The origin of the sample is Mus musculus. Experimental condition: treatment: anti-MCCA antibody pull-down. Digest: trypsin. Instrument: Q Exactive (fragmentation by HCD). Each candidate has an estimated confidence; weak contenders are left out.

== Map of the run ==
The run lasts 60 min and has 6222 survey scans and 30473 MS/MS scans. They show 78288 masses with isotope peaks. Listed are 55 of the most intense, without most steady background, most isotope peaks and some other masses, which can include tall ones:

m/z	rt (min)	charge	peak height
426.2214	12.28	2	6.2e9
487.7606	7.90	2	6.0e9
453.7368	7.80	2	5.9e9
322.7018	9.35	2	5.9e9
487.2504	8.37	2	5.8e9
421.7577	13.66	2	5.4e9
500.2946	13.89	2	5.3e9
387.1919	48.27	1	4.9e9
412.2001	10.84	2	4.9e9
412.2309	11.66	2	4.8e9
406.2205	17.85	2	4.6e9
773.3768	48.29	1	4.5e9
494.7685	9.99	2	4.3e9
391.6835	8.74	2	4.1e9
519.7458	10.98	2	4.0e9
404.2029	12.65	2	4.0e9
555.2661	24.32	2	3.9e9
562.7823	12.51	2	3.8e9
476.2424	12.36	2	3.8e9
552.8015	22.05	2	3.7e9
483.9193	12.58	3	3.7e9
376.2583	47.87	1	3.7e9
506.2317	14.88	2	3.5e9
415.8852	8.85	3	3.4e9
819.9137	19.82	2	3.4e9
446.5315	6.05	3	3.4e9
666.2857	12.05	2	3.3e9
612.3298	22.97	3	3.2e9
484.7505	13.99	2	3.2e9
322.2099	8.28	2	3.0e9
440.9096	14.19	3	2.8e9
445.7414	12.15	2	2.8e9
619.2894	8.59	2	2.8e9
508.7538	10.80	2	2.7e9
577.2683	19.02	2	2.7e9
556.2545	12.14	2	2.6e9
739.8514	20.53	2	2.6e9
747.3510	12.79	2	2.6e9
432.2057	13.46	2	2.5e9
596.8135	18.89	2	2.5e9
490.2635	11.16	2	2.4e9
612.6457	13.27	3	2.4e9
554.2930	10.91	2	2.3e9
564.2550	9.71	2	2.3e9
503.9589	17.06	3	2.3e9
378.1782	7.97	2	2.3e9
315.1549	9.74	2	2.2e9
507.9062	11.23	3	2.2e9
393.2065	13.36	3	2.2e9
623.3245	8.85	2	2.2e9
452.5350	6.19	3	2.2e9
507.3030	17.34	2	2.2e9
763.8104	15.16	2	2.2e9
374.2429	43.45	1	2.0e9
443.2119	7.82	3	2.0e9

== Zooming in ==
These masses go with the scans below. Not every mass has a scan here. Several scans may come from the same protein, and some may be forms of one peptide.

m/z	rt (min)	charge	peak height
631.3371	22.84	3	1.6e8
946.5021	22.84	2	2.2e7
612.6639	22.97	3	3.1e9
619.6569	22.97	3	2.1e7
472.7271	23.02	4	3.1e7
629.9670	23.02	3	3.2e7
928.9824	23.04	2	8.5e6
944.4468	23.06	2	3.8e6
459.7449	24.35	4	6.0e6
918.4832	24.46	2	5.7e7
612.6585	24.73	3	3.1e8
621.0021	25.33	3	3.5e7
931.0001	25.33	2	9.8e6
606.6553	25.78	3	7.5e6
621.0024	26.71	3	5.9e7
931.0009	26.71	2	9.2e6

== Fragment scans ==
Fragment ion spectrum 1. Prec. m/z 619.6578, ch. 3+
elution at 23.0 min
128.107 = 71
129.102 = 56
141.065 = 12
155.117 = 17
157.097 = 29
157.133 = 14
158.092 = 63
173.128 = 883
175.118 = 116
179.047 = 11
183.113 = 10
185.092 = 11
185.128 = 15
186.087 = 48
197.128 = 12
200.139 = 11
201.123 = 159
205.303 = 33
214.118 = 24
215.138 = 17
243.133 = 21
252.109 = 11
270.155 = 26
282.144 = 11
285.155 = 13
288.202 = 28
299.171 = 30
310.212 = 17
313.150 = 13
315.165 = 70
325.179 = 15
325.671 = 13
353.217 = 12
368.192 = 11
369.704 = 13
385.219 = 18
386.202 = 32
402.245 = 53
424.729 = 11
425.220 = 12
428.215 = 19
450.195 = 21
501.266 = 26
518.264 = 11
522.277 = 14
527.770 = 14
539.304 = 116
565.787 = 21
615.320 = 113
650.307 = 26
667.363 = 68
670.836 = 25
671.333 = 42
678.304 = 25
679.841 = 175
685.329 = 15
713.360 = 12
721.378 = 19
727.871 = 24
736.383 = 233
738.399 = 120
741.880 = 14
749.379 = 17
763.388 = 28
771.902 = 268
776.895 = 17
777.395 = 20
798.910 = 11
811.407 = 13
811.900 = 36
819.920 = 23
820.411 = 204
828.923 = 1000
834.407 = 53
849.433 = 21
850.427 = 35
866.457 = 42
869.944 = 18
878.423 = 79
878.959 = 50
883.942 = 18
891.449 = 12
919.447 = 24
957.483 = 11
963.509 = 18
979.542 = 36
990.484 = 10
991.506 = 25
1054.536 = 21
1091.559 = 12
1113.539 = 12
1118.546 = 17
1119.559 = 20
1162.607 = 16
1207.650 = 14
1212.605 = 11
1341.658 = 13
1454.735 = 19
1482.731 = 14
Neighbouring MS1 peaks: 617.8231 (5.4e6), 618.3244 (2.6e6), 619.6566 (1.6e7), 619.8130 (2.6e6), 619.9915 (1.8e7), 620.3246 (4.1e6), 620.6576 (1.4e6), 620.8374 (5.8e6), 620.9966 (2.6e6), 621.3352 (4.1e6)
Candidates:
  TVNALEVELQAQHNLR, carrying a sodium ion in place of a proton (+21.982 Da) at an undetermined site, probability 0.90
Ions assigned: 828.923 y14^2; 173.128 a2; 771.902 y13^2; 736.383 y12^2; 820.411 y14-NH3^2; 679.841 y11^2; 201.123 b2; 738.399 y6; 175.118 y1; 539.304 y4; 878.423 b8; 315.165 b3; 667.363 y5; 158.092 y1-NH3; 402.245 y3; 186.087 internal NA; 671.333 y11-NH3^2; 866.457 y7; 979.542 y8; 850.427 a8; 386.202 b4; 299.171 internal NAL; 763.388 y13-NH3^2; 288.202 y2; 650.307 b6; 270.155 y4^2; 670.836 y11-H2O^2; 991.506 b9; 727.871 y12-NH3^2; 214.118 internal VN; 819.920 y14-H2O^2; 450.195 internal NALE(na); 243.133 internal EL; 849.433 y7-NH3; 1119.559 b10; 1454.735 y12-NH3; 721.378 y6-NH3; 385.219 y3-NH3; 963.509 a9; 869.944 y15-NH3^2; 215.138 internal EL-CO; 749.379 b7; 185.128 internal AL; 522.277 y4-NH3; 157.133 internal AL-CO; 1207.650 y10; 325.671 y5-NH3^2; 1341.658 y11-NH3; 369.704 y6^2; 285.155 internal VNA; 1091.559 y9-NH3; 425.220 y7-NH3^2; 368.192 b4-H2O; 252.109 internal HN; 183.113 b2-H2O

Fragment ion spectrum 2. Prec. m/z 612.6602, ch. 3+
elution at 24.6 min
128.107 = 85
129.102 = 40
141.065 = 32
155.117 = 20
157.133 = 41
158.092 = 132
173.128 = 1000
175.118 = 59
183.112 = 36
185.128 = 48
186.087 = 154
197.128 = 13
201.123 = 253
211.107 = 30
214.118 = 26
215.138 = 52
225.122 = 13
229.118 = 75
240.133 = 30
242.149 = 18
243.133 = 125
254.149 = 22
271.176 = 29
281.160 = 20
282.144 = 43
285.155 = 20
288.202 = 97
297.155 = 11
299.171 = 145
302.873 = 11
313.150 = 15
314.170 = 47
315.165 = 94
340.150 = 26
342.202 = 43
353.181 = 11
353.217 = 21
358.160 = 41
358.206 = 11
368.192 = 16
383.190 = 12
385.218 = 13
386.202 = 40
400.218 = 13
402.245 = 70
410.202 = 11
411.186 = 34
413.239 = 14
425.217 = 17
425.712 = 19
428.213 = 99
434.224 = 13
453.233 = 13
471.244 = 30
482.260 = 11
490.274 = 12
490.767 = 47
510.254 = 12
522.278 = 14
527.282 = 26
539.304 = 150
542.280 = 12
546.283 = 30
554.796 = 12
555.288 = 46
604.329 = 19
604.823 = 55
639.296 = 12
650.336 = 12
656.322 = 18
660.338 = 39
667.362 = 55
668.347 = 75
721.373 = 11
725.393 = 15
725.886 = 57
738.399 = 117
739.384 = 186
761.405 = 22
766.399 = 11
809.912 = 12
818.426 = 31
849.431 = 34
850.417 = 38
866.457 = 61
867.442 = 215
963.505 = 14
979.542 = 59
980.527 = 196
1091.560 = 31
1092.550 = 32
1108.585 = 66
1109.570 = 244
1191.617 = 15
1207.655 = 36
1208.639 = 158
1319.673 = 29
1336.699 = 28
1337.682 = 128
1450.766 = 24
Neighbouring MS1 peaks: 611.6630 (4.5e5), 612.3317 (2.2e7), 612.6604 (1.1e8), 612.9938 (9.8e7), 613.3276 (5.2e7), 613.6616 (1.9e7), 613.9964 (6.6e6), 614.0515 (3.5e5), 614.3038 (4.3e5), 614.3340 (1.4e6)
Candidates:
  TVNALEVELQ(deam)AQHNLR, probability 0.50
  TVNALEVELQAQ(deam)HNLR, probability 0.50
Ions assigned, assuming the first: 173.128 a2; 201.123 b2; 1109.570 y9; 867.442 y7; 980.527 y8; 1208.639 y10; 186.087 internal NA; 539.304 y4; 299.171 internal NAL; 158.092 y1-NH3; 1337.682 y11; 243.133 internal LE; 738.399 y6; 428.213 internal NALE; 288.202 y2; 315.165 b3; 229.118 internal EV; 402.245 y3; 175.118 y1; 725.886 y12^2; 604.823 y10^2; 667.362 y5; 215.138 internal LE-CO; 185.128 internal AL; 314.170 internal ALE; 490.767 y8^2; 555.288 y9^2; 342.202 internal LEV; 358.160 internal EVE; 157.133 internal AL-CO; 386.202 b4; 660.338 y11-H2O^2; 850.417 y7-NH3; 183.112 b2-H2O; 1092.550 y9-NH3; 818.426 y14^2; 1091.560 y9-H2O; 471.244 internal LEVE; 211.107 internal EV-H2O; 546.283 y9-H2O^2; 1319.673 y11-H2O; 271.176 y2-NH3; 214.118 internal VN; 340.150 internal EVE-H2O; 1450.766 y12; 761.405 y13^2; 285.155 internal VNA; 425.712 y7-NH3^2; 368.192 b4-H2O; 1191.617 y10-NH3; 522.278 y4-NH3; 963.505 y8-NH3; 413.239 internal ALEV; 225.122 internal LE-H2O; 385.218 y3-NH3; 434.224 y7^2; 650.336 y5-NH3; 809.912 y14-NH3^2; 297.155 b3-H2O; 358.206 a4; 721.373 y6-NH3; 482.260 b5-NH3

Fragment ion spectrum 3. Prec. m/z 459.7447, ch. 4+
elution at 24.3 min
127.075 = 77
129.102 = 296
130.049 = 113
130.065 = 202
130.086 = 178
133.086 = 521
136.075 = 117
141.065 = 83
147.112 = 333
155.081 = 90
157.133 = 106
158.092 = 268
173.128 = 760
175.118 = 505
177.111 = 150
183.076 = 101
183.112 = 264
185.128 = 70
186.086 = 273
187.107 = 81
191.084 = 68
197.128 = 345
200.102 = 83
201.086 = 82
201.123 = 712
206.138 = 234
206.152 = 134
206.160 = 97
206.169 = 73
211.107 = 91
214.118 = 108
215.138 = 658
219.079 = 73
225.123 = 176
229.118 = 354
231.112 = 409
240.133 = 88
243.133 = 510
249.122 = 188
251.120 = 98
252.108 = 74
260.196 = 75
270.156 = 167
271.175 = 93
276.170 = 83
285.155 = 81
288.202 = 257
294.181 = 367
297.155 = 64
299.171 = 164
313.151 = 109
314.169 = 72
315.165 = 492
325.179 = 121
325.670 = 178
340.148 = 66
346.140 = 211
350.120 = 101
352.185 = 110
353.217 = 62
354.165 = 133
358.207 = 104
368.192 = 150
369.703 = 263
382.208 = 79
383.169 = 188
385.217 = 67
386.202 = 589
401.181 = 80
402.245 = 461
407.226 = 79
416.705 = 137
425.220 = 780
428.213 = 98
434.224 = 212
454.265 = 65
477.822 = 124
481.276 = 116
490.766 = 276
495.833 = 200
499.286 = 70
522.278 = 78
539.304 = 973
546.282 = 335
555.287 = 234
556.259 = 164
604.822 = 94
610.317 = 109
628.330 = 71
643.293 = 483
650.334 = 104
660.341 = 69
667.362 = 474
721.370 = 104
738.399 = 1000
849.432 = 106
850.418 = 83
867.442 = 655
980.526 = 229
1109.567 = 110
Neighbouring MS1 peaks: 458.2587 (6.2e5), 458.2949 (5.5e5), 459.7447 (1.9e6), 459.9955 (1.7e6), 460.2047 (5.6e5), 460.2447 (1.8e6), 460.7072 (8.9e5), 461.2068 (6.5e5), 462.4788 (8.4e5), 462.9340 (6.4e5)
Compared with scan 1, this peptide measures about 21.00 Da lighter. Recurring here: that scan's y1, y2, y3, y4, y4^2, y5, y6 and y6^2.
Candidates:
  TVNALEVELQ(deam)AQHNLR, probability 0.99
Ions assigned: 738.399 y6; 539.304 y4; 173.128 a2; 201.123 b2; 215.138 internal LE-CO; 867.442 y7; 386.202 b4; 243.133 internal LE; 175.118 y1; 315.165 b3; 667.362 y5; 402.245 y3; 229.118 internal EV; 546.282 y9-H2O^2; 490.766 y8^2; 186.086 internal NA; 158.092 y1-NH3; 183.112 b2-H2O; 369.703 y6^2; 288.202 y2; 555.287 y9^2; 980.526 y8; 434.224 y7^2; 325.670 y5-NH3^2; 225.123 internal LE-H2O; 270.156 y4^2; 299.171 internal NAL; 368.192 b4-H2O; 481.276 b5-H2O; 1109.567 y9; 610.317 b6-H2O; 214.118 internal VN; 157.133 internal AL-CO; 358.207 a4; 721.370 y6-NH3; 650.334 y5-NH3; 428.213 internal NALE; 604.822 y10^2; 271.175 y2-NH3; 211.107 internal EV-H2O; 850.418 y7-NH3; 200.102 internal AQ; 201.086 internal Q(deam)A; 285.155 internal VNA; 522.278 y4-NH3; 252.108 internal HN; 314.169 internal ALE; 628.330 b6; 185.128 internal AL; 499.286 b5; 660.341 y11-H2O^2; 385.217 y3-NH3; 297.155 b3-H2O

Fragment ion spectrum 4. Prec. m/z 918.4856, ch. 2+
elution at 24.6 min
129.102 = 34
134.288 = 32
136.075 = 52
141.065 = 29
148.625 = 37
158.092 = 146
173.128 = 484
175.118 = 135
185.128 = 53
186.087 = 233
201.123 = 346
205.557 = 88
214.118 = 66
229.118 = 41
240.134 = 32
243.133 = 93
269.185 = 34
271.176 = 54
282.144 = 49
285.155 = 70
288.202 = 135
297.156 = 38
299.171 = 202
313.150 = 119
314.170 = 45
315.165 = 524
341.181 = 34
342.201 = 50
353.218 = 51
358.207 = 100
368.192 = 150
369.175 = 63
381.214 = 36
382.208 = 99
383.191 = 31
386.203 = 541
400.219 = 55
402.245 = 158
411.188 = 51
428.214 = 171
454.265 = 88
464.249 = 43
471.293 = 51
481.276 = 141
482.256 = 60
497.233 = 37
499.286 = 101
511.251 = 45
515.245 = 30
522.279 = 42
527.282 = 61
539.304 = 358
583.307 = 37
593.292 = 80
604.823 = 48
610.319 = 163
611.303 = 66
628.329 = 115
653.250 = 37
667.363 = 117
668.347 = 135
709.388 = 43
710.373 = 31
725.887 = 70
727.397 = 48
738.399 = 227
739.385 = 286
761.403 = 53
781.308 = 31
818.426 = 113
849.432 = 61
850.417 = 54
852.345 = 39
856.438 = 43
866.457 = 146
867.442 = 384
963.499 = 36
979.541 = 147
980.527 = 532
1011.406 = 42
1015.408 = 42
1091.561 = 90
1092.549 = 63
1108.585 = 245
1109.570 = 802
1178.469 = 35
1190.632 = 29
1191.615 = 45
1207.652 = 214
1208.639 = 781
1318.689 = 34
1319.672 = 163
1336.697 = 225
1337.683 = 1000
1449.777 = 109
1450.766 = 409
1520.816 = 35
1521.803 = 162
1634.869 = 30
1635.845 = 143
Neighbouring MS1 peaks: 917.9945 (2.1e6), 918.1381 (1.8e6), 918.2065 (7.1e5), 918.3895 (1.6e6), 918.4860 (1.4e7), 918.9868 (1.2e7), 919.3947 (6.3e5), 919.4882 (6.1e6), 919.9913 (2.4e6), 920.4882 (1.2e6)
The same neutral mass as scan 3, at another charge and at about the same time. A modification may sit on another residue here, which would move the fragments between the two sites. The peaks in common include that scan's y1, y2, y3, y4, y7, y8, y9 and y10^2.
Candidates:
  TVNALEVELQAQ(deam)HNLR, probability 0.80
  TVNALEVELQ(deam)AQHNLR, probability 0.15
Ions assigned, assuming the first: 1337.683 y11; 1109.570 y9; 1208.639 y10; 386.203 b4; 980.527 y8; 315.165 b3; 173.128 a2; 1450.766 y12; 867.442 y7; 539.304 y4; 201.123 b2; 739.385 y6; 186.087 internal NA; 299.171 internal NAL; 428.214 internal NALE; 610.319 b6-H2O; 1319.672 y11-H2O; 1521.803 y13; 402.245 y3; 368.192 b4-H2O; 158.092 y1-NH3; 1635.845 y14; 481.276 b5-H2O; 175.118 y1; 288.202 y2; 668.347 y5; 628.329 b6; 818.426 y14^2; 499.286 b5; 358.207 a4; 243.133 internal LE; 1091.561 y9-H2O; 725.887 y12^2; 285.155 internal VNA; 611.303 b6-NH3; 214.118 internal VN; 369.175 b4-NH3; 1092.549 y9-NH3; 482.256 b5-NH3; 850.417 y7-NH3; 271.176 y2-NH3; 185.128 internal AL; 761.403 y13^2; 471.293 a5; 342.201 internal LEV; 727.397 b7; 604.823 y10^2; 314.170 internal ALE; 1191.615 y10-NH3; 856.438 b8; 709.388 b7-H2O; 522.279 y4-NH3; 229.118 internal EV; 297.156 b3-H2O; 963.499 y8-NH3; 710.373 b7-NH3; 1190.632 y10-H2O

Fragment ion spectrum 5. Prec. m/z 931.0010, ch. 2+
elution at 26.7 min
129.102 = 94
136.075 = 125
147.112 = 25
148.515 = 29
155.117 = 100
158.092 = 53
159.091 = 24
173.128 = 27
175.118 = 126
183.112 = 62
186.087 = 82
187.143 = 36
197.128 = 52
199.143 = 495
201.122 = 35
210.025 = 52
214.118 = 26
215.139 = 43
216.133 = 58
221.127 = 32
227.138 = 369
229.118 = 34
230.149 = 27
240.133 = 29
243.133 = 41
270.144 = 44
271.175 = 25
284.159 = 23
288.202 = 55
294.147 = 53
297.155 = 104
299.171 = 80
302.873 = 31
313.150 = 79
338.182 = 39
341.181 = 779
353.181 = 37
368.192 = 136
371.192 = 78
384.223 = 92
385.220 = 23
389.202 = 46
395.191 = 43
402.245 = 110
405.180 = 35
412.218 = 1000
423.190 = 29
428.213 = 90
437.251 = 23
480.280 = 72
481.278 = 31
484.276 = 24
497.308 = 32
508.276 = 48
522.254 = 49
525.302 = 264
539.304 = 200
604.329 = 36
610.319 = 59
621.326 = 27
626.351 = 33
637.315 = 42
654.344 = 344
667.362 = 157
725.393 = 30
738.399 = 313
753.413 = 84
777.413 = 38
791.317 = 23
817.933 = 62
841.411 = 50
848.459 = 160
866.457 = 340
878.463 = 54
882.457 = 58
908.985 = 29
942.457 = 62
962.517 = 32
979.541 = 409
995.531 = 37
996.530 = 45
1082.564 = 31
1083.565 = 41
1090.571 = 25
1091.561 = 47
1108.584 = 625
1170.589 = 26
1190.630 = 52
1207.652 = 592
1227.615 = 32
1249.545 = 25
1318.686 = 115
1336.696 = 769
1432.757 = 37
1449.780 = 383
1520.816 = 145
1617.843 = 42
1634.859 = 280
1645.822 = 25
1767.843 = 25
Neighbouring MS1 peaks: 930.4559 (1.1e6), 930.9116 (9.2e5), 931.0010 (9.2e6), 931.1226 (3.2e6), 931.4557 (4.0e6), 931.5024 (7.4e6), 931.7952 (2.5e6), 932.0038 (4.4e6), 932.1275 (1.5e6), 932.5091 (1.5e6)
Compared with scan 1, the neutral mass is about 4.04 Da heavier. The peaks in common include scan 1's y2, y3, y4, y5, y6, y7, y8 and y10. Shifted by that mass: scan 1's b6 to 654.344, b7 to 753.413, b8 to 882.457, b9 to 995.531.
Candidates:
  (+26)-TVNALEVELQAQHNLR, probability 0.85
Ions assigned: 412.218 b4; 341.181 b3; 1336.696 y11; 1108.584 y9; 1207.652 y10; 199.143 a2; 979.541 y8; 1449.780 y12; 227.138 b2; 654.344 b6; 866.457 y7; 738.399 y6; 1634.859 y14; 525.302 b5; 539.304 y4; 667.362 y5; 1520.816 y13; 175.118 y1; 1318.686 y11-H2O; 402.245 y3; 384.223 a4; 428.213 internal NALE; 753.413 b7; 186.087 internal NA; 299.171 internal NAL; 371.192 internal ELQ; 817.933 y14^2; 882.457 b8; 288.202 y2; 158.092 y1-NH3; 1190.630 y10-NH3; 508.276 b5-NH3; 1091.561 y9-NH3; 996.530 b9 isotope; 395.191 b4-NH3; 215.139 internal LE-CO; 637.315 b6-NH3; 1617.843 y14-NH3; 243.133 internal LE; 1432.757 y12-NH3; 353.181 internal ELQ-H2O; 995.531 b9; 604.329 y10^2; 201.122 internal EV-CO; 229.118 internal EV; 626.351 a6; 497.308 a5; 962.517 y8-NH3; 725.393 y12^2; 214.118 internal VN; 1090.571 y9-H2O; 271.175 y2-NH3; 385.220 y3-NH3

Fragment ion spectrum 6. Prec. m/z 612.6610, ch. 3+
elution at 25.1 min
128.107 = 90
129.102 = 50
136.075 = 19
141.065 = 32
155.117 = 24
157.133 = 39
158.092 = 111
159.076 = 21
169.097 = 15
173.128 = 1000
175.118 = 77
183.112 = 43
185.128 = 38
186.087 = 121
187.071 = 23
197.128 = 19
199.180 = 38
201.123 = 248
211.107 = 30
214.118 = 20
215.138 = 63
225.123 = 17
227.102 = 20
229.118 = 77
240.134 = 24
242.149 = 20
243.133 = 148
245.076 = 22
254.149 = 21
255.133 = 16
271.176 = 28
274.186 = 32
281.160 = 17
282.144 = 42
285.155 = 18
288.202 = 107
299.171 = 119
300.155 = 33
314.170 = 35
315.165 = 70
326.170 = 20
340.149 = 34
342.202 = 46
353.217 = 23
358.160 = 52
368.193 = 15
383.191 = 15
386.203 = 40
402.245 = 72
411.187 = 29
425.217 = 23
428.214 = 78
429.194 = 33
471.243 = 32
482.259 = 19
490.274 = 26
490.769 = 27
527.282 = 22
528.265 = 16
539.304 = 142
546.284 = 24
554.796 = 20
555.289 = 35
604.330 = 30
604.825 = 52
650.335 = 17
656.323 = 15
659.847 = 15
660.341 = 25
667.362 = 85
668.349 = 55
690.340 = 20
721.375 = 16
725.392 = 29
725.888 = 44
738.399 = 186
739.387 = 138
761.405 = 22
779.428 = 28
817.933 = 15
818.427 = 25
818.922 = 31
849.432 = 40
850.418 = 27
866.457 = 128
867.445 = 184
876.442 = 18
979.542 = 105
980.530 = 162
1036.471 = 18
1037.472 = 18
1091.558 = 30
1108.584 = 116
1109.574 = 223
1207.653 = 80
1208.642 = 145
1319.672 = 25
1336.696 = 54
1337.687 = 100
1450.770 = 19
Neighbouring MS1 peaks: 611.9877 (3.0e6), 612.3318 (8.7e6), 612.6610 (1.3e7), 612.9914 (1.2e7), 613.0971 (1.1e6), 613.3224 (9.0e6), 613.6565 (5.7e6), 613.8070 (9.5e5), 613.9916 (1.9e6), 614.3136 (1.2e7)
The same neutral mass as scan 3, in a different charge state. The peaks in common include scan 3's y5, y6, y7, y8, y8^2, y9, y9^2 and y10^2.
Candidates:
  TVNALEVELQ(deam)AQHNLR, probability 0.65
  TVNALEVELQAQ(deam)HNLR, probability 0.30
Ions assigned, assuming the first: 173.128 a2; 201.123 b2; 1109.574 y9; 738.399 y6; 867.445 y7; 980.530 y8; 243.133 internal LE; 1208.642 y10; 539.304 y4; 186.087 internal NA; 299.171 internal NAL; 158.092 y1-NH3; 288.202 y2; 1337.687 y11; 667.362 y5; 428.214 internal NALE; 175.118 y1; 229.118 internal EV; 402.245 y3; 315.165 b3; 215.138 internal LE-CO; 604.825 y10^2; 358.160 internal EVE; 342.202 internal LEV; 725.888 y12^2; 183.112 b2-H2O; 386.203 b4; 157.133 internal AL-CO; 185.128 internal AL; 555.289 y9^2; 314.170 internal ALE; 340.149 internal EVE-H2O; 471.243 internal LEVE; 818.922 y14^2 isotope; 1091.558 y9-H2O; 211.107 internal EV-H2O; 271.176 y2-NH3; 850.418 y7-NH3; 490.769 y8^2; 660.341 y11-H2O^2; 1319.672 y11-H2O; 818.427 y14^2; 546.284 y9-H2O^2; 761.405 y13^2; 214.118 internal VN; 1450.770 y12; 482.259 b5-NH3; 285.155 internal VNA; 225.123 internal LE-H2O; 650.335 y5-NH3; 721.375 y6-NH3; 368.193 b4-H2O

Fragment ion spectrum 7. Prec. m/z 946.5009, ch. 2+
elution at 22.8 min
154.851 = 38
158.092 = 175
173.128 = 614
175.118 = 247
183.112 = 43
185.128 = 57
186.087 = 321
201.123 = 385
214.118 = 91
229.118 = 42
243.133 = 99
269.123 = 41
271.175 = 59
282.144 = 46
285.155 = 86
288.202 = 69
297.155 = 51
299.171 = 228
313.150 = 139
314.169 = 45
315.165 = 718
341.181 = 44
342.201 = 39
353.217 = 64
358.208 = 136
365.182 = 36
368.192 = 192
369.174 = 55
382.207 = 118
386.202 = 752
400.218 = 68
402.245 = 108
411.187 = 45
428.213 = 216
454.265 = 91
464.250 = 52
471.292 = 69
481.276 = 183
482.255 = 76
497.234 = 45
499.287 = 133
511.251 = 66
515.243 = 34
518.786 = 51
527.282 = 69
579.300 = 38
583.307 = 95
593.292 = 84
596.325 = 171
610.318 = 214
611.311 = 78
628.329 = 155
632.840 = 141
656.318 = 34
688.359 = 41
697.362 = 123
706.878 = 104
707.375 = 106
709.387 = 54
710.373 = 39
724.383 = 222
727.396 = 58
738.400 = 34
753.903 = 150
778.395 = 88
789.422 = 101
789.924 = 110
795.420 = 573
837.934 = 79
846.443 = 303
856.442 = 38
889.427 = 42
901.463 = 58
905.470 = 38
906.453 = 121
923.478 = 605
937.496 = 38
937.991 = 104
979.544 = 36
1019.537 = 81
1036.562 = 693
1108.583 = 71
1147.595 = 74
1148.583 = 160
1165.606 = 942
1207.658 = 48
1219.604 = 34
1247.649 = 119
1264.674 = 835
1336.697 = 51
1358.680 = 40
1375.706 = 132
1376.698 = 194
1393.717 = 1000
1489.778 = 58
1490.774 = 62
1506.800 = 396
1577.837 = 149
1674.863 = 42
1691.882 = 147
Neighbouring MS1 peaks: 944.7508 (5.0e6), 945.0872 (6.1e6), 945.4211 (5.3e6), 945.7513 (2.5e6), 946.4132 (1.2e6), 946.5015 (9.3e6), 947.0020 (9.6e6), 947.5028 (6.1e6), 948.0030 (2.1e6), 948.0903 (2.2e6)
Relative to scan 5, this peptide measures about 31.00 Da heavier. Recurring here: that scan's y1, y2 and y3.
Candidates:
  TVNALEVELQAQH(cam)NLR, probability 0.90
Ions assigned: 1393.717 y11; 1165.606 y9; 1264.674 y10; 386.202 b4; 315.165 b3; 1036.562 y8; 173.128 a2; 923.478 y7; 795.420 y6; 1506.800 y12; 201.123 b2; 186.087 internal NA; 846.443 y14^2; 175.118 y1; 299.171 internal NAL; 724.383 y5; 428.213 internal NALE; 610.318 b6-H2O; 1376.698 y11-NH3; 368.192 b4-H2O; 481.276 b5-H2O; 158.092 y1-NH3; 596.325 y4; 1148.583 y9-NH3; 628.329 b6; 753.903 y12^2; 1577.837 y13; 1691.882 y14; 632.840 y10^2; 358.208 a4; 499.287 b5; 1375.706 y11-H2O; 697.362 y11^2; 906.453 y7-NH3; 1247.649 y10-NH3; 789.924 y13^2 isotope; 402.245 y3; 937.991 p-NH3^2; 789.422 y13^2; 243.133 internal LE; 583.307 y9^2; 214.118 internal VN; 778.395 y6-NH3; 285.155 internal VNA; 1019.537 y8-NH3; 837.934 y14-NH3^2; 482.255 b5-NH3; 1147.595 y9-H2O; 288.202 y2; 471.292 a5; 1490.774 y12-NH3 isotope; 271.175 y2-NH3; 727.396 b7; 1489.778 y12-NH3; 185.128 internal AL; 369.174 b4-NH3; 709.387 b7-H2O; 297.155 b3-H2O; 518.786 y8^2; 314.169 internal ALE; 183.112 b2-H2O; 229.118 internal EV; 1674.863 y14-NH3; 688.359 y11-H2O^2; 342.201 internal LEV; 710.373 b7-NH3; 937.496 p-H2O^2; 856.442 b8; 579.300 y4-NH3

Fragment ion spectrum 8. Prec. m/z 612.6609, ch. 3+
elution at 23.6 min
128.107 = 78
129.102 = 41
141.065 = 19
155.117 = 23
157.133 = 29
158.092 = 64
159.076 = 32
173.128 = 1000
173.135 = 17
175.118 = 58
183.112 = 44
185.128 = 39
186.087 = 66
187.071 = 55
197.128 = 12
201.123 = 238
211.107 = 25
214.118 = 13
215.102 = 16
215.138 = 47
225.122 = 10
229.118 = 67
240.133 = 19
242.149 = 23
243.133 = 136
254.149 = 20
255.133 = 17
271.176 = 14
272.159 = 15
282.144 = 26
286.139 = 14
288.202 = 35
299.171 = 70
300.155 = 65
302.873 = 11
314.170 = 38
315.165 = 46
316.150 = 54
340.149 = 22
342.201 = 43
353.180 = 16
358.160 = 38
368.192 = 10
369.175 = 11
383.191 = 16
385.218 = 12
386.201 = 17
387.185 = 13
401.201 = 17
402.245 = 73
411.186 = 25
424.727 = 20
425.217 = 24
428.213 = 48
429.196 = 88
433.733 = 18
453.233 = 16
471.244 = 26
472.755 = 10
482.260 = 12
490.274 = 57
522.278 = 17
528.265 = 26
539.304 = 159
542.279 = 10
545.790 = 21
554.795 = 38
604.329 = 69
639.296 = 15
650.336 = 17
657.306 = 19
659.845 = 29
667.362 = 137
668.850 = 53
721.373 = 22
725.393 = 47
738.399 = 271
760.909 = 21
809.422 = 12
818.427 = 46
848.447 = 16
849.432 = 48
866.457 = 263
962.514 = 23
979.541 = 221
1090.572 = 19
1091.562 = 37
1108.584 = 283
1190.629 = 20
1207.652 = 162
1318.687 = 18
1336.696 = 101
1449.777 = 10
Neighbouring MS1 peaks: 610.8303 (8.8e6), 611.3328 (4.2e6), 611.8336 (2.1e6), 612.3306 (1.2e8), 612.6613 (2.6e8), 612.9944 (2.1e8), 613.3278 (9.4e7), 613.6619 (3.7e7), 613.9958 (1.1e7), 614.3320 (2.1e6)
Same neutral mass as scan 3, in a different charge state. A modification may sit on another residue here, which would move the fragments between the two sites. Recurring here: scan 3's b2, y1, y2, y3, y4, y5 and y6.
Candidates:
  TVN(deam)ALEVELQAQHNLR, probability 0.75
  TVNALEVELQAQHNLR via the M+1 peak, probability 0.20
Ions assigned, assuming the first: 173.128 a2; 1108.584 y9; 738.399 y6; 866.457 y7; 201.123 b2; 979.541 y8; 1207.652 y10; 539.304 y4; 667.362 y5; 243.133 internal LE; 1336.696 y11; 429.196 internal N(deam)ALE; 402.245 y3; 604.329 y10^2; 229.118 internal EV; 300.155 internal N(deam)AL; 158.092 y1-NH3; 175.118 y1; 490.274 y8^2; 187.071 internal N(deam)A; 316.150 b3; 668.850 y11^2; 849.432 y7-NH3; 215.138 internal LE-CO; 725.393 y12^2; 818.427 y14^2; 183.112 b2-H2O; 342.201 internal LEV; 185.128 internal AL; 314.170 internal ALE; 554.795 y9^2; 358.160 internal EVE; 1091.562 y9-NH3; 288.202 y2; 159.076 internal N(deam)A-CO; 659.845 y11-H2O^2; 157.133 internal AL-CO; 471.244 internal LEVE; 211.107 internal EV-H2O; 425.217 y7-NH3^2; 962.514 y8-NH3; 242.149 internal LQ; 340.149 internal EVE-H2O; 721.373 y6-NH3; 760.909 y13^2; 545.790 y9-H2O^2; 1190.629 y10-NH3; 1090.572 y9-H2O; 1318.687 y11-H2O; 433.733 y7^2; 650.336 y5-NH3; 522.278 y4-NH3; 215.102 internal VN(deam); 286.139 internal VN(deam)A; 271.176 y2-NH3; 387.185 b4; 809.422 y14-H2O^2; 385.218 y3-NH3; 482.260 b5-H2O; 369.175 b4-H2O; 1449.777 y12; 225.122 internal LE-H2O

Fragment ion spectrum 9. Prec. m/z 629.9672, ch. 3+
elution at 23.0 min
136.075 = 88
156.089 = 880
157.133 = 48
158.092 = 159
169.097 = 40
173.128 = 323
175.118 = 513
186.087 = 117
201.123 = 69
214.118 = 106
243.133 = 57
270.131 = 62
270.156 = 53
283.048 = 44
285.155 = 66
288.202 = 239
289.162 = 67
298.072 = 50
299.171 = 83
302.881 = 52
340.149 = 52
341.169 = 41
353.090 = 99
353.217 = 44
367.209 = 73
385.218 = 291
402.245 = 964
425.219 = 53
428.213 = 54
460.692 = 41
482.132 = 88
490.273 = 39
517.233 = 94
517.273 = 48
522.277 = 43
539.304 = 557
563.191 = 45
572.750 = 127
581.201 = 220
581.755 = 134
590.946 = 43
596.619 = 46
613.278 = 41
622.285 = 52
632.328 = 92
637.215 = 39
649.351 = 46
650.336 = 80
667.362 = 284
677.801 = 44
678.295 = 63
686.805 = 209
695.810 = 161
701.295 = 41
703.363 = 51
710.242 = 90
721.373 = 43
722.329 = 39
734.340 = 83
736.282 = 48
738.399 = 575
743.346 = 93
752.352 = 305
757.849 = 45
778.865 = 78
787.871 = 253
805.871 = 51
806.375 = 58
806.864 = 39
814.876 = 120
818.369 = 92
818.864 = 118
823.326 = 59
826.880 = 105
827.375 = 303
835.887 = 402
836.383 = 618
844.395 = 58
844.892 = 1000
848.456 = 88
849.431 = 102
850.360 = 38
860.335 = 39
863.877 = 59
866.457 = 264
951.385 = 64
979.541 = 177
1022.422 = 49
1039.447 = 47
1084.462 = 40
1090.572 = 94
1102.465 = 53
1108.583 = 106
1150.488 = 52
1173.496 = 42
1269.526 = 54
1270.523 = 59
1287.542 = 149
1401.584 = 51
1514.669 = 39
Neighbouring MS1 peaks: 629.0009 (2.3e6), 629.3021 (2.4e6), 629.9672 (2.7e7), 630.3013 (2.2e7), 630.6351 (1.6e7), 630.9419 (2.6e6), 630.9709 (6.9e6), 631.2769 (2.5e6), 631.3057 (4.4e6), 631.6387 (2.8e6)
Relative to scan 7, the neutral mass is about 4.11 Da lighter. Recurring here: that scan's b2, y1, y2 and y3. Shifted by that mass, divided by the ion's charge: that scan's y14^2 to 844.395.
Candidates:
  TVNALEVELQAQHNLR + an iron(III) ion in place of three protons (+52.911 Da) (site open), probability 0.90
Ions assigned: 402.245 y3; 738.399 y6; 539.304 y4; 175.118 y1; 173.128 a2; 385.218 y3-NH3; 667.362 y5; 866.457 y7; 288.202 y2; 979.541 y8; 158.092 y1-NH3; 186.087 internal NA; 214.118 internal VN; 1108.583 y9; 849.431 y7-NH3; 1090.572 y9-H2O; 299.171 internal NAL; 650.336 y5-NH3; 201.123 b2; 285.155 internal VNA; 844.395 y14^2; 243.133 internal EL; 270.156 y4^2; 425.219 y7-NH3^2; 1150.488 b10; 522.277 y4-NH3; 721.373 y6-NH3; 490.273 y8^2

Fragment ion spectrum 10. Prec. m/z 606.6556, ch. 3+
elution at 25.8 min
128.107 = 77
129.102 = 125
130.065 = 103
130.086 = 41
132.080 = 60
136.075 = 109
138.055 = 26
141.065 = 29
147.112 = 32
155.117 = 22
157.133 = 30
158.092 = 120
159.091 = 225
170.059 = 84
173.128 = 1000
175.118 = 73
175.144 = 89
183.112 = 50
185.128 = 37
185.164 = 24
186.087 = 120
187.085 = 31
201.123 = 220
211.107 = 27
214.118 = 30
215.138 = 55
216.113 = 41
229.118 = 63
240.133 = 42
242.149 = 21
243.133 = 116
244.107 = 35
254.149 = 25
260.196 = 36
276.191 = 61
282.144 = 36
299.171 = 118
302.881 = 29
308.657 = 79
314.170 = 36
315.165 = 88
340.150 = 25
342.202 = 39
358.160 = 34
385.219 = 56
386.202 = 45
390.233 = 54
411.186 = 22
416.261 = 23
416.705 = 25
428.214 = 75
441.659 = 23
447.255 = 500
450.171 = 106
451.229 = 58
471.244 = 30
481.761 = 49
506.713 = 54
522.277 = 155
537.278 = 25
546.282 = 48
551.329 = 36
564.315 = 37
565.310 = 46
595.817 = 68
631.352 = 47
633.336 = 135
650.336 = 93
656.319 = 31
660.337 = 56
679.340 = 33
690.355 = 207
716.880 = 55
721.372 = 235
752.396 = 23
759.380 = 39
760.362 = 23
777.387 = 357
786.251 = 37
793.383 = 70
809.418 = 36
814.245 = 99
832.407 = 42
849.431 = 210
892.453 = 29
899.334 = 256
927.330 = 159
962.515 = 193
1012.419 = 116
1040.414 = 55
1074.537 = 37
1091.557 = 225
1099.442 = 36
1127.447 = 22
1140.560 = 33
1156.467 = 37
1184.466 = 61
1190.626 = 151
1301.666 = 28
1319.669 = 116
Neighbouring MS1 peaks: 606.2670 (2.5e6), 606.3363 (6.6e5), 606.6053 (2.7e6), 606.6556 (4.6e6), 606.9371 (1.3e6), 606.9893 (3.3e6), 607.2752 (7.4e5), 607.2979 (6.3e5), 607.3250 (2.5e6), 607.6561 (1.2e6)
Relative to scan 7, the neutral mass is about 74.04 Da lighter. Shared peaks include that scan's b2, b3, b4 and y1. Shifted by that mass: scan 7's y4 to 522.277, y5 to 650.336, y6 to 721.372, y7 to 849.431, y8 to 962.515.
Candidates:
  TVNALEVELQAQHN(-nh3)LR, probability 0.60
Ions assigned: 173.128 a2; 721.372 y6; 1091.557 y9; 201.123 b2; 849.431 y7; 962.515 y8; 522.277 y4; 1190.626 y10; 158.092 y1-NH3; 186.087 internal NA; 299.171 internal NAL; 1319.669 y11; 243.133 internal LE; 650.336 y5; 315.165 b3; 428.214 internal NALE; 175.118 y1; 595.817 y10^2; 229.118 internal EV; 385.219 y3; 660.337 y11^2; 215.138 internal LE-CO; 716.880 y12^2; 183.112 b2-H2O; 481.761 y8^2; 546.282 y9^2; 386.202 b4; 832.407 y7-NH3; 342.202 internal LEV; 185.128 internal AL; 1074.537 y9-NH3; 809.418 y14^2; 314.170 internal ALE; 358.160 internal EVE; 157.133 internal AL-CO; 471.244 internal LEVE; 214.118 internal VN; 1301.666 y11-H2O; 211.107 internal N(-nh3)L; 340.150 internal EVE-H2O; 416.705 y7-NH3^2; 537.278 y9-H2O^2; 752.396 y13^2; 242.149 internal LQ

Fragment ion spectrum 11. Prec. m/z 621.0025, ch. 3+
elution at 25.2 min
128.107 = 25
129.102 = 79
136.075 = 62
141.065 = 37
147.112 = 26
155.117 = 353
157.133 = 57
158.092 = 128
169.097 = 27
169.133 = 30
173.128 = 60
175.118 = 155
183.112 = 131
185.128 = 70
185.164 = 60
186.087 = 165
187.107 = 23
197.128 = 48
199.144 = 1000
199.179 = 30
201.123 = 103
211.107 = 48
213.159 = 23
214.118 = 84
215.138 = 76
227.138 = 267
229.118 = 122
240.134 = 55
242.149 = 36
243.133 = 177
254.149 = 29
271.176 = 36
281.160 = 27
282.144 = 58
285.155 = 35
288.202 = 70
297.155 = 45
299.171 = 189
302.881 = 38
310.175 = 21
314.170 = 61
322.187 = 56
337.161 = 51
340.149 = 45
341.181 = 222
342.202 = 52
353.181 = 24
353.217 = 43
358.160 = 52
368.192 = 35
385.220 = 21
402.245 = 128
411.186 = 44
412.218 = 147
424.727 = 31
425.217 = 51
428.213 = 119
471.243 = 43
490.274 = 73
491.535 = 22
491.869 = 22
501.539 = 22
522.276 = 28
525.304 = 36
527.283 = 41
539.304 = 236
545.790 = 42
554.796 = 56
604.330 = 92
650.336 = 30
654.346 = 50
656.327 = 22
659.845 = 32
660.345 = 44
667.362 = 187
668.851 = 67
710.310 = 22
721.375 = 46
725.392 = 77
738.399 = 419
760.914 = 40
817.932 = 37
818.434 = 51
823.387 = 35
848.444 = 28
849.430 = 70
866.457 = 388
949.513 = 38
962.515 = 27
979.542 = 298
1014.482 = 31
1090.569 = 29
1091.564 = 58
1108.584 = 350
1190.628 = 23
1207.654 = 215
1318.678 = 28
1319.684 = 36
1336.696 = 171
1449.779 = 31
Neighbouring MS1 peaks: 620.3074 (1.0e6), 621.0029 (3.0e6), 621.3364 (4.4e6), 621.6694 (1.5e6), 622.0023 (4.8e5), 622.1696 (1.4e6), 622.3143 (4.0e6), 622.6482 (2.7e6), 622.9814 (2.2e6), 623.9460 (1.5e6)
Same neutral mass as scan 5, in a different charge state. Shared peaks include that scan's y8, y9, y10, y10^2, y11, y12, y12^2 and y14^2.
Candidates:
  (+26)-TVNALEVELQAQHNLR, probability 0.85
Ions assigned: 199.144 a2; 738.399 y6; 866.457 y7; 1108.584 y9; 979.542 y8; 227.138 b2; 539.304 y4; 341.181 b3; 1207.654 y10; 299.171 internal NAL; 667.362 y5; 243.133 internal LE; 1336.696 y11; 186.087 internal NA; 175.118 y1; 412.218 b4; 402.245 y3; 158.092 y1-NH3; 229.118 internal EV; 428.213 internal NALE; 201.123 internal EV-CO; 604.330 y10^2; 214.118 internal VN; 725.392 y12^2; 215.138 internal LE-CO; 490.274 y8^2; 849.430 y7-NH3; 185.128 internal AL; 288.202 y2; 668.851 y11^2; 314.170 internal ALE; 1091.564 y9-NH3; 157.133 internal AL-CO; 554.796 y9^2; 342.202 internal LEV; 358.160 internal EVE; 425.217 y7-NH3^2; 818.434 y14^2 isotope; 337.161 internal AQH; 654.346 b6; 211.107 internal EV-H2O; 721.375 y6-NH3; 340.149 internal EVE-H2O; 660.345 y11-H2O^2 isotope; 471.243 internal LEVE; 545.790 y9-H2O^2; 760.914 y13^2; 817.932 y14^2; 242.149 internal LQ; 525.304 b5; 271.176 y2-NH3; 1319.684 y11-H2O isotope; 285.155 internal VNA; 659.845 y11-H2O^2; 1449.779 y12; 650.336 y5-NH3; 1090.569 y9-H2O; 522.276 y4-NH3; 1318.678 y11-H2O; 962.515 y8-NH3; 1190.628 y10-NH3; 385.220 y3-NH3

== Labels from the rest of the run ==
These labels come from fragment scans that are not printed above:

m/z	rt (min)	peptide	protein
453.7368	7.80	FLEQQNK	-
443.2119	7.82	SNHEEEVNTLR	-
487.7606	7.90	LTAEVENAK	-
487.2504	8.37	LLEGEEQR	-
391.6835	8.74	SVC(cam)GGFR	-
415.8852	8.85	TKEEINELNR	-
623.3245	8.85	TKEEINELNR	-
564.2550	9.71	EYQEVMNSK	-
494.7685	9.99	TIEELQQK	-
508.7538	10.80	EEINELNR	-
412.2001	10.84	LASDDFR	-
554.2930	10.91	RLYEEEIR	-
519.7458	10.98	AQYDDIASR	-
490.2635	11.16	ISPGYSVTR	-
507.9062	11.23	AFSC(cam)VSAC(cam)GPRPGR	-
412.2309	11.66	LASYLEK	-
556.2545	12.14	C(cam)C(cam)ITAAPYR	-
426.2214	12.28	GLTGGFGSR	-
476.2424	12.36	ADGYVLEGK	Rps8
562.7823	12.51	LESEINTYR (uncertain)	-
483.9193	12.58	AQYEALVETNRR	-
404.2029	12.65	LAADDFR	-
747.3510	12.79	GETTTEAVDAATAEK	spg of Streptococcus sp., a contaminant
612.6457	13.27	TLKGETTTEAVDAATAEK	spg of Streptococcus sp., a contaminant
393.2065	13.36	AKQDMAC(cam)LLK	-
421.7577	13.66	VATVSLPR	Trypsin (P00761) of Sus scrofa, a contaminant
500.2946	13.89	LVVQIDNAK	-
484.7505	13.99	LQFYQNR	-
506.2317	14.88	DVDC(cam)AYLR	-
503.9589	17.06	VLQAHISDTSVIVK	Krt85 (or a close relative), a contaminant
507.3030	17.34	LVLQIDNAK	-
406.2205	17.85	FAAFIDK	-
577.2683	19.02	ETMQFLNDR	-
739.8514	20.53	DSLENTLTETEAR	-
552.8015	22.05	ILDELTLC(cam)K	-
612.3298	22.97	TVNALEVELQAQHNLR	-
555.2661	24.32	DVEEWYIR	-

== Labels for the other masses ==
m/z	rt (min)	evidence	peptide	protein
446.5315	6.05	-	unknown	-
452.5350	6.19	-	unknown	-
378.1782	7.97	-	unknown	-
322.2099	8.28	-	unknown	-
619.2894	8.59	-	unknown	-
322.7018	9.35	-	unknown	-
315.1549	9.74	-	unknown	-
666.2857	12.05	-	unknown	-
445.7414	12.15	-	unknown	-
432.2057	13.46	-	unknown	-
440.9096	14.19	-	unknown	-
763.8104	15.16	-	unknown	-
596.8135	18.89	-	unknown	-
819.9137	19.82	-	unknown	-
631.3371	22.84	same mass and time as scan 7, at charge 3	TVNALEVELQAQH(cam)NLR	-
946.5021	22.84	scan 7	TVNALEVELQAQH(cam)NLR	-
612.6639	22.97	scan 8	TVN(deam)ALEVELQAQHNLR (uncertain)	-
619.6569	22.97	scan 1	TVNALEVELQAQHNLR plus a sodium ion in place of a proton (+21.982 Da), site not determined	-
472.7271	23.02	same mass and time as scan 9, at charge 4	TVNALEVELQAQHNLR with an iron(III) ion in place of three protons (+52.911 Da); the site is not settled	-
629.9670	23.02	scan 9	TVNALEVELQAQHNLR + an iron(III) ion in place of three protons (+52.911 Da) (site open)	-
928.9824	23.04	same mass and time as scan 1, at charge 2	TVNALEVELQAQHNLR plus a sodium ion in place of a proton (+21.982 Da), site not determined	-
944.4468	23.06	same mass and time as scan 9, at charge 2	TVNALEVELQAQHNLR with an iron(III) ion in place of three protons (+52.911 Da) (unlocalised)	-
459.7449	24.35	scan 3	TVNALEVELQ(deam)AQHNLR	-
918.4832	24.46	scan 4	TVNALEVELQAQ(deam)HNLR (site uncertain)	-
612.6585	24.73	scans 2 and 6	TVNALEVELQ(deam)AQHNLR (site uncertain)	-
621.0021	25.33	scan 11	(+26)-TVNALEVELQAQHNLR	-
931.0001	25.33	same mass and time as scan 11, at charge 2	(+26)-TVNALEVELQAQHNLR	-
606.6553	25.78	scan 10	TVNALEVELQAQHN(-nh3)LR (uncertain)	-
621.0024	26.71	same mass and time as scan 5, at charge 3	(+26)-TVNALEVELQAQHNLR	-
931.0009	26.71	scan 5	(+26)-TVNALEVELQAQHNLR	-
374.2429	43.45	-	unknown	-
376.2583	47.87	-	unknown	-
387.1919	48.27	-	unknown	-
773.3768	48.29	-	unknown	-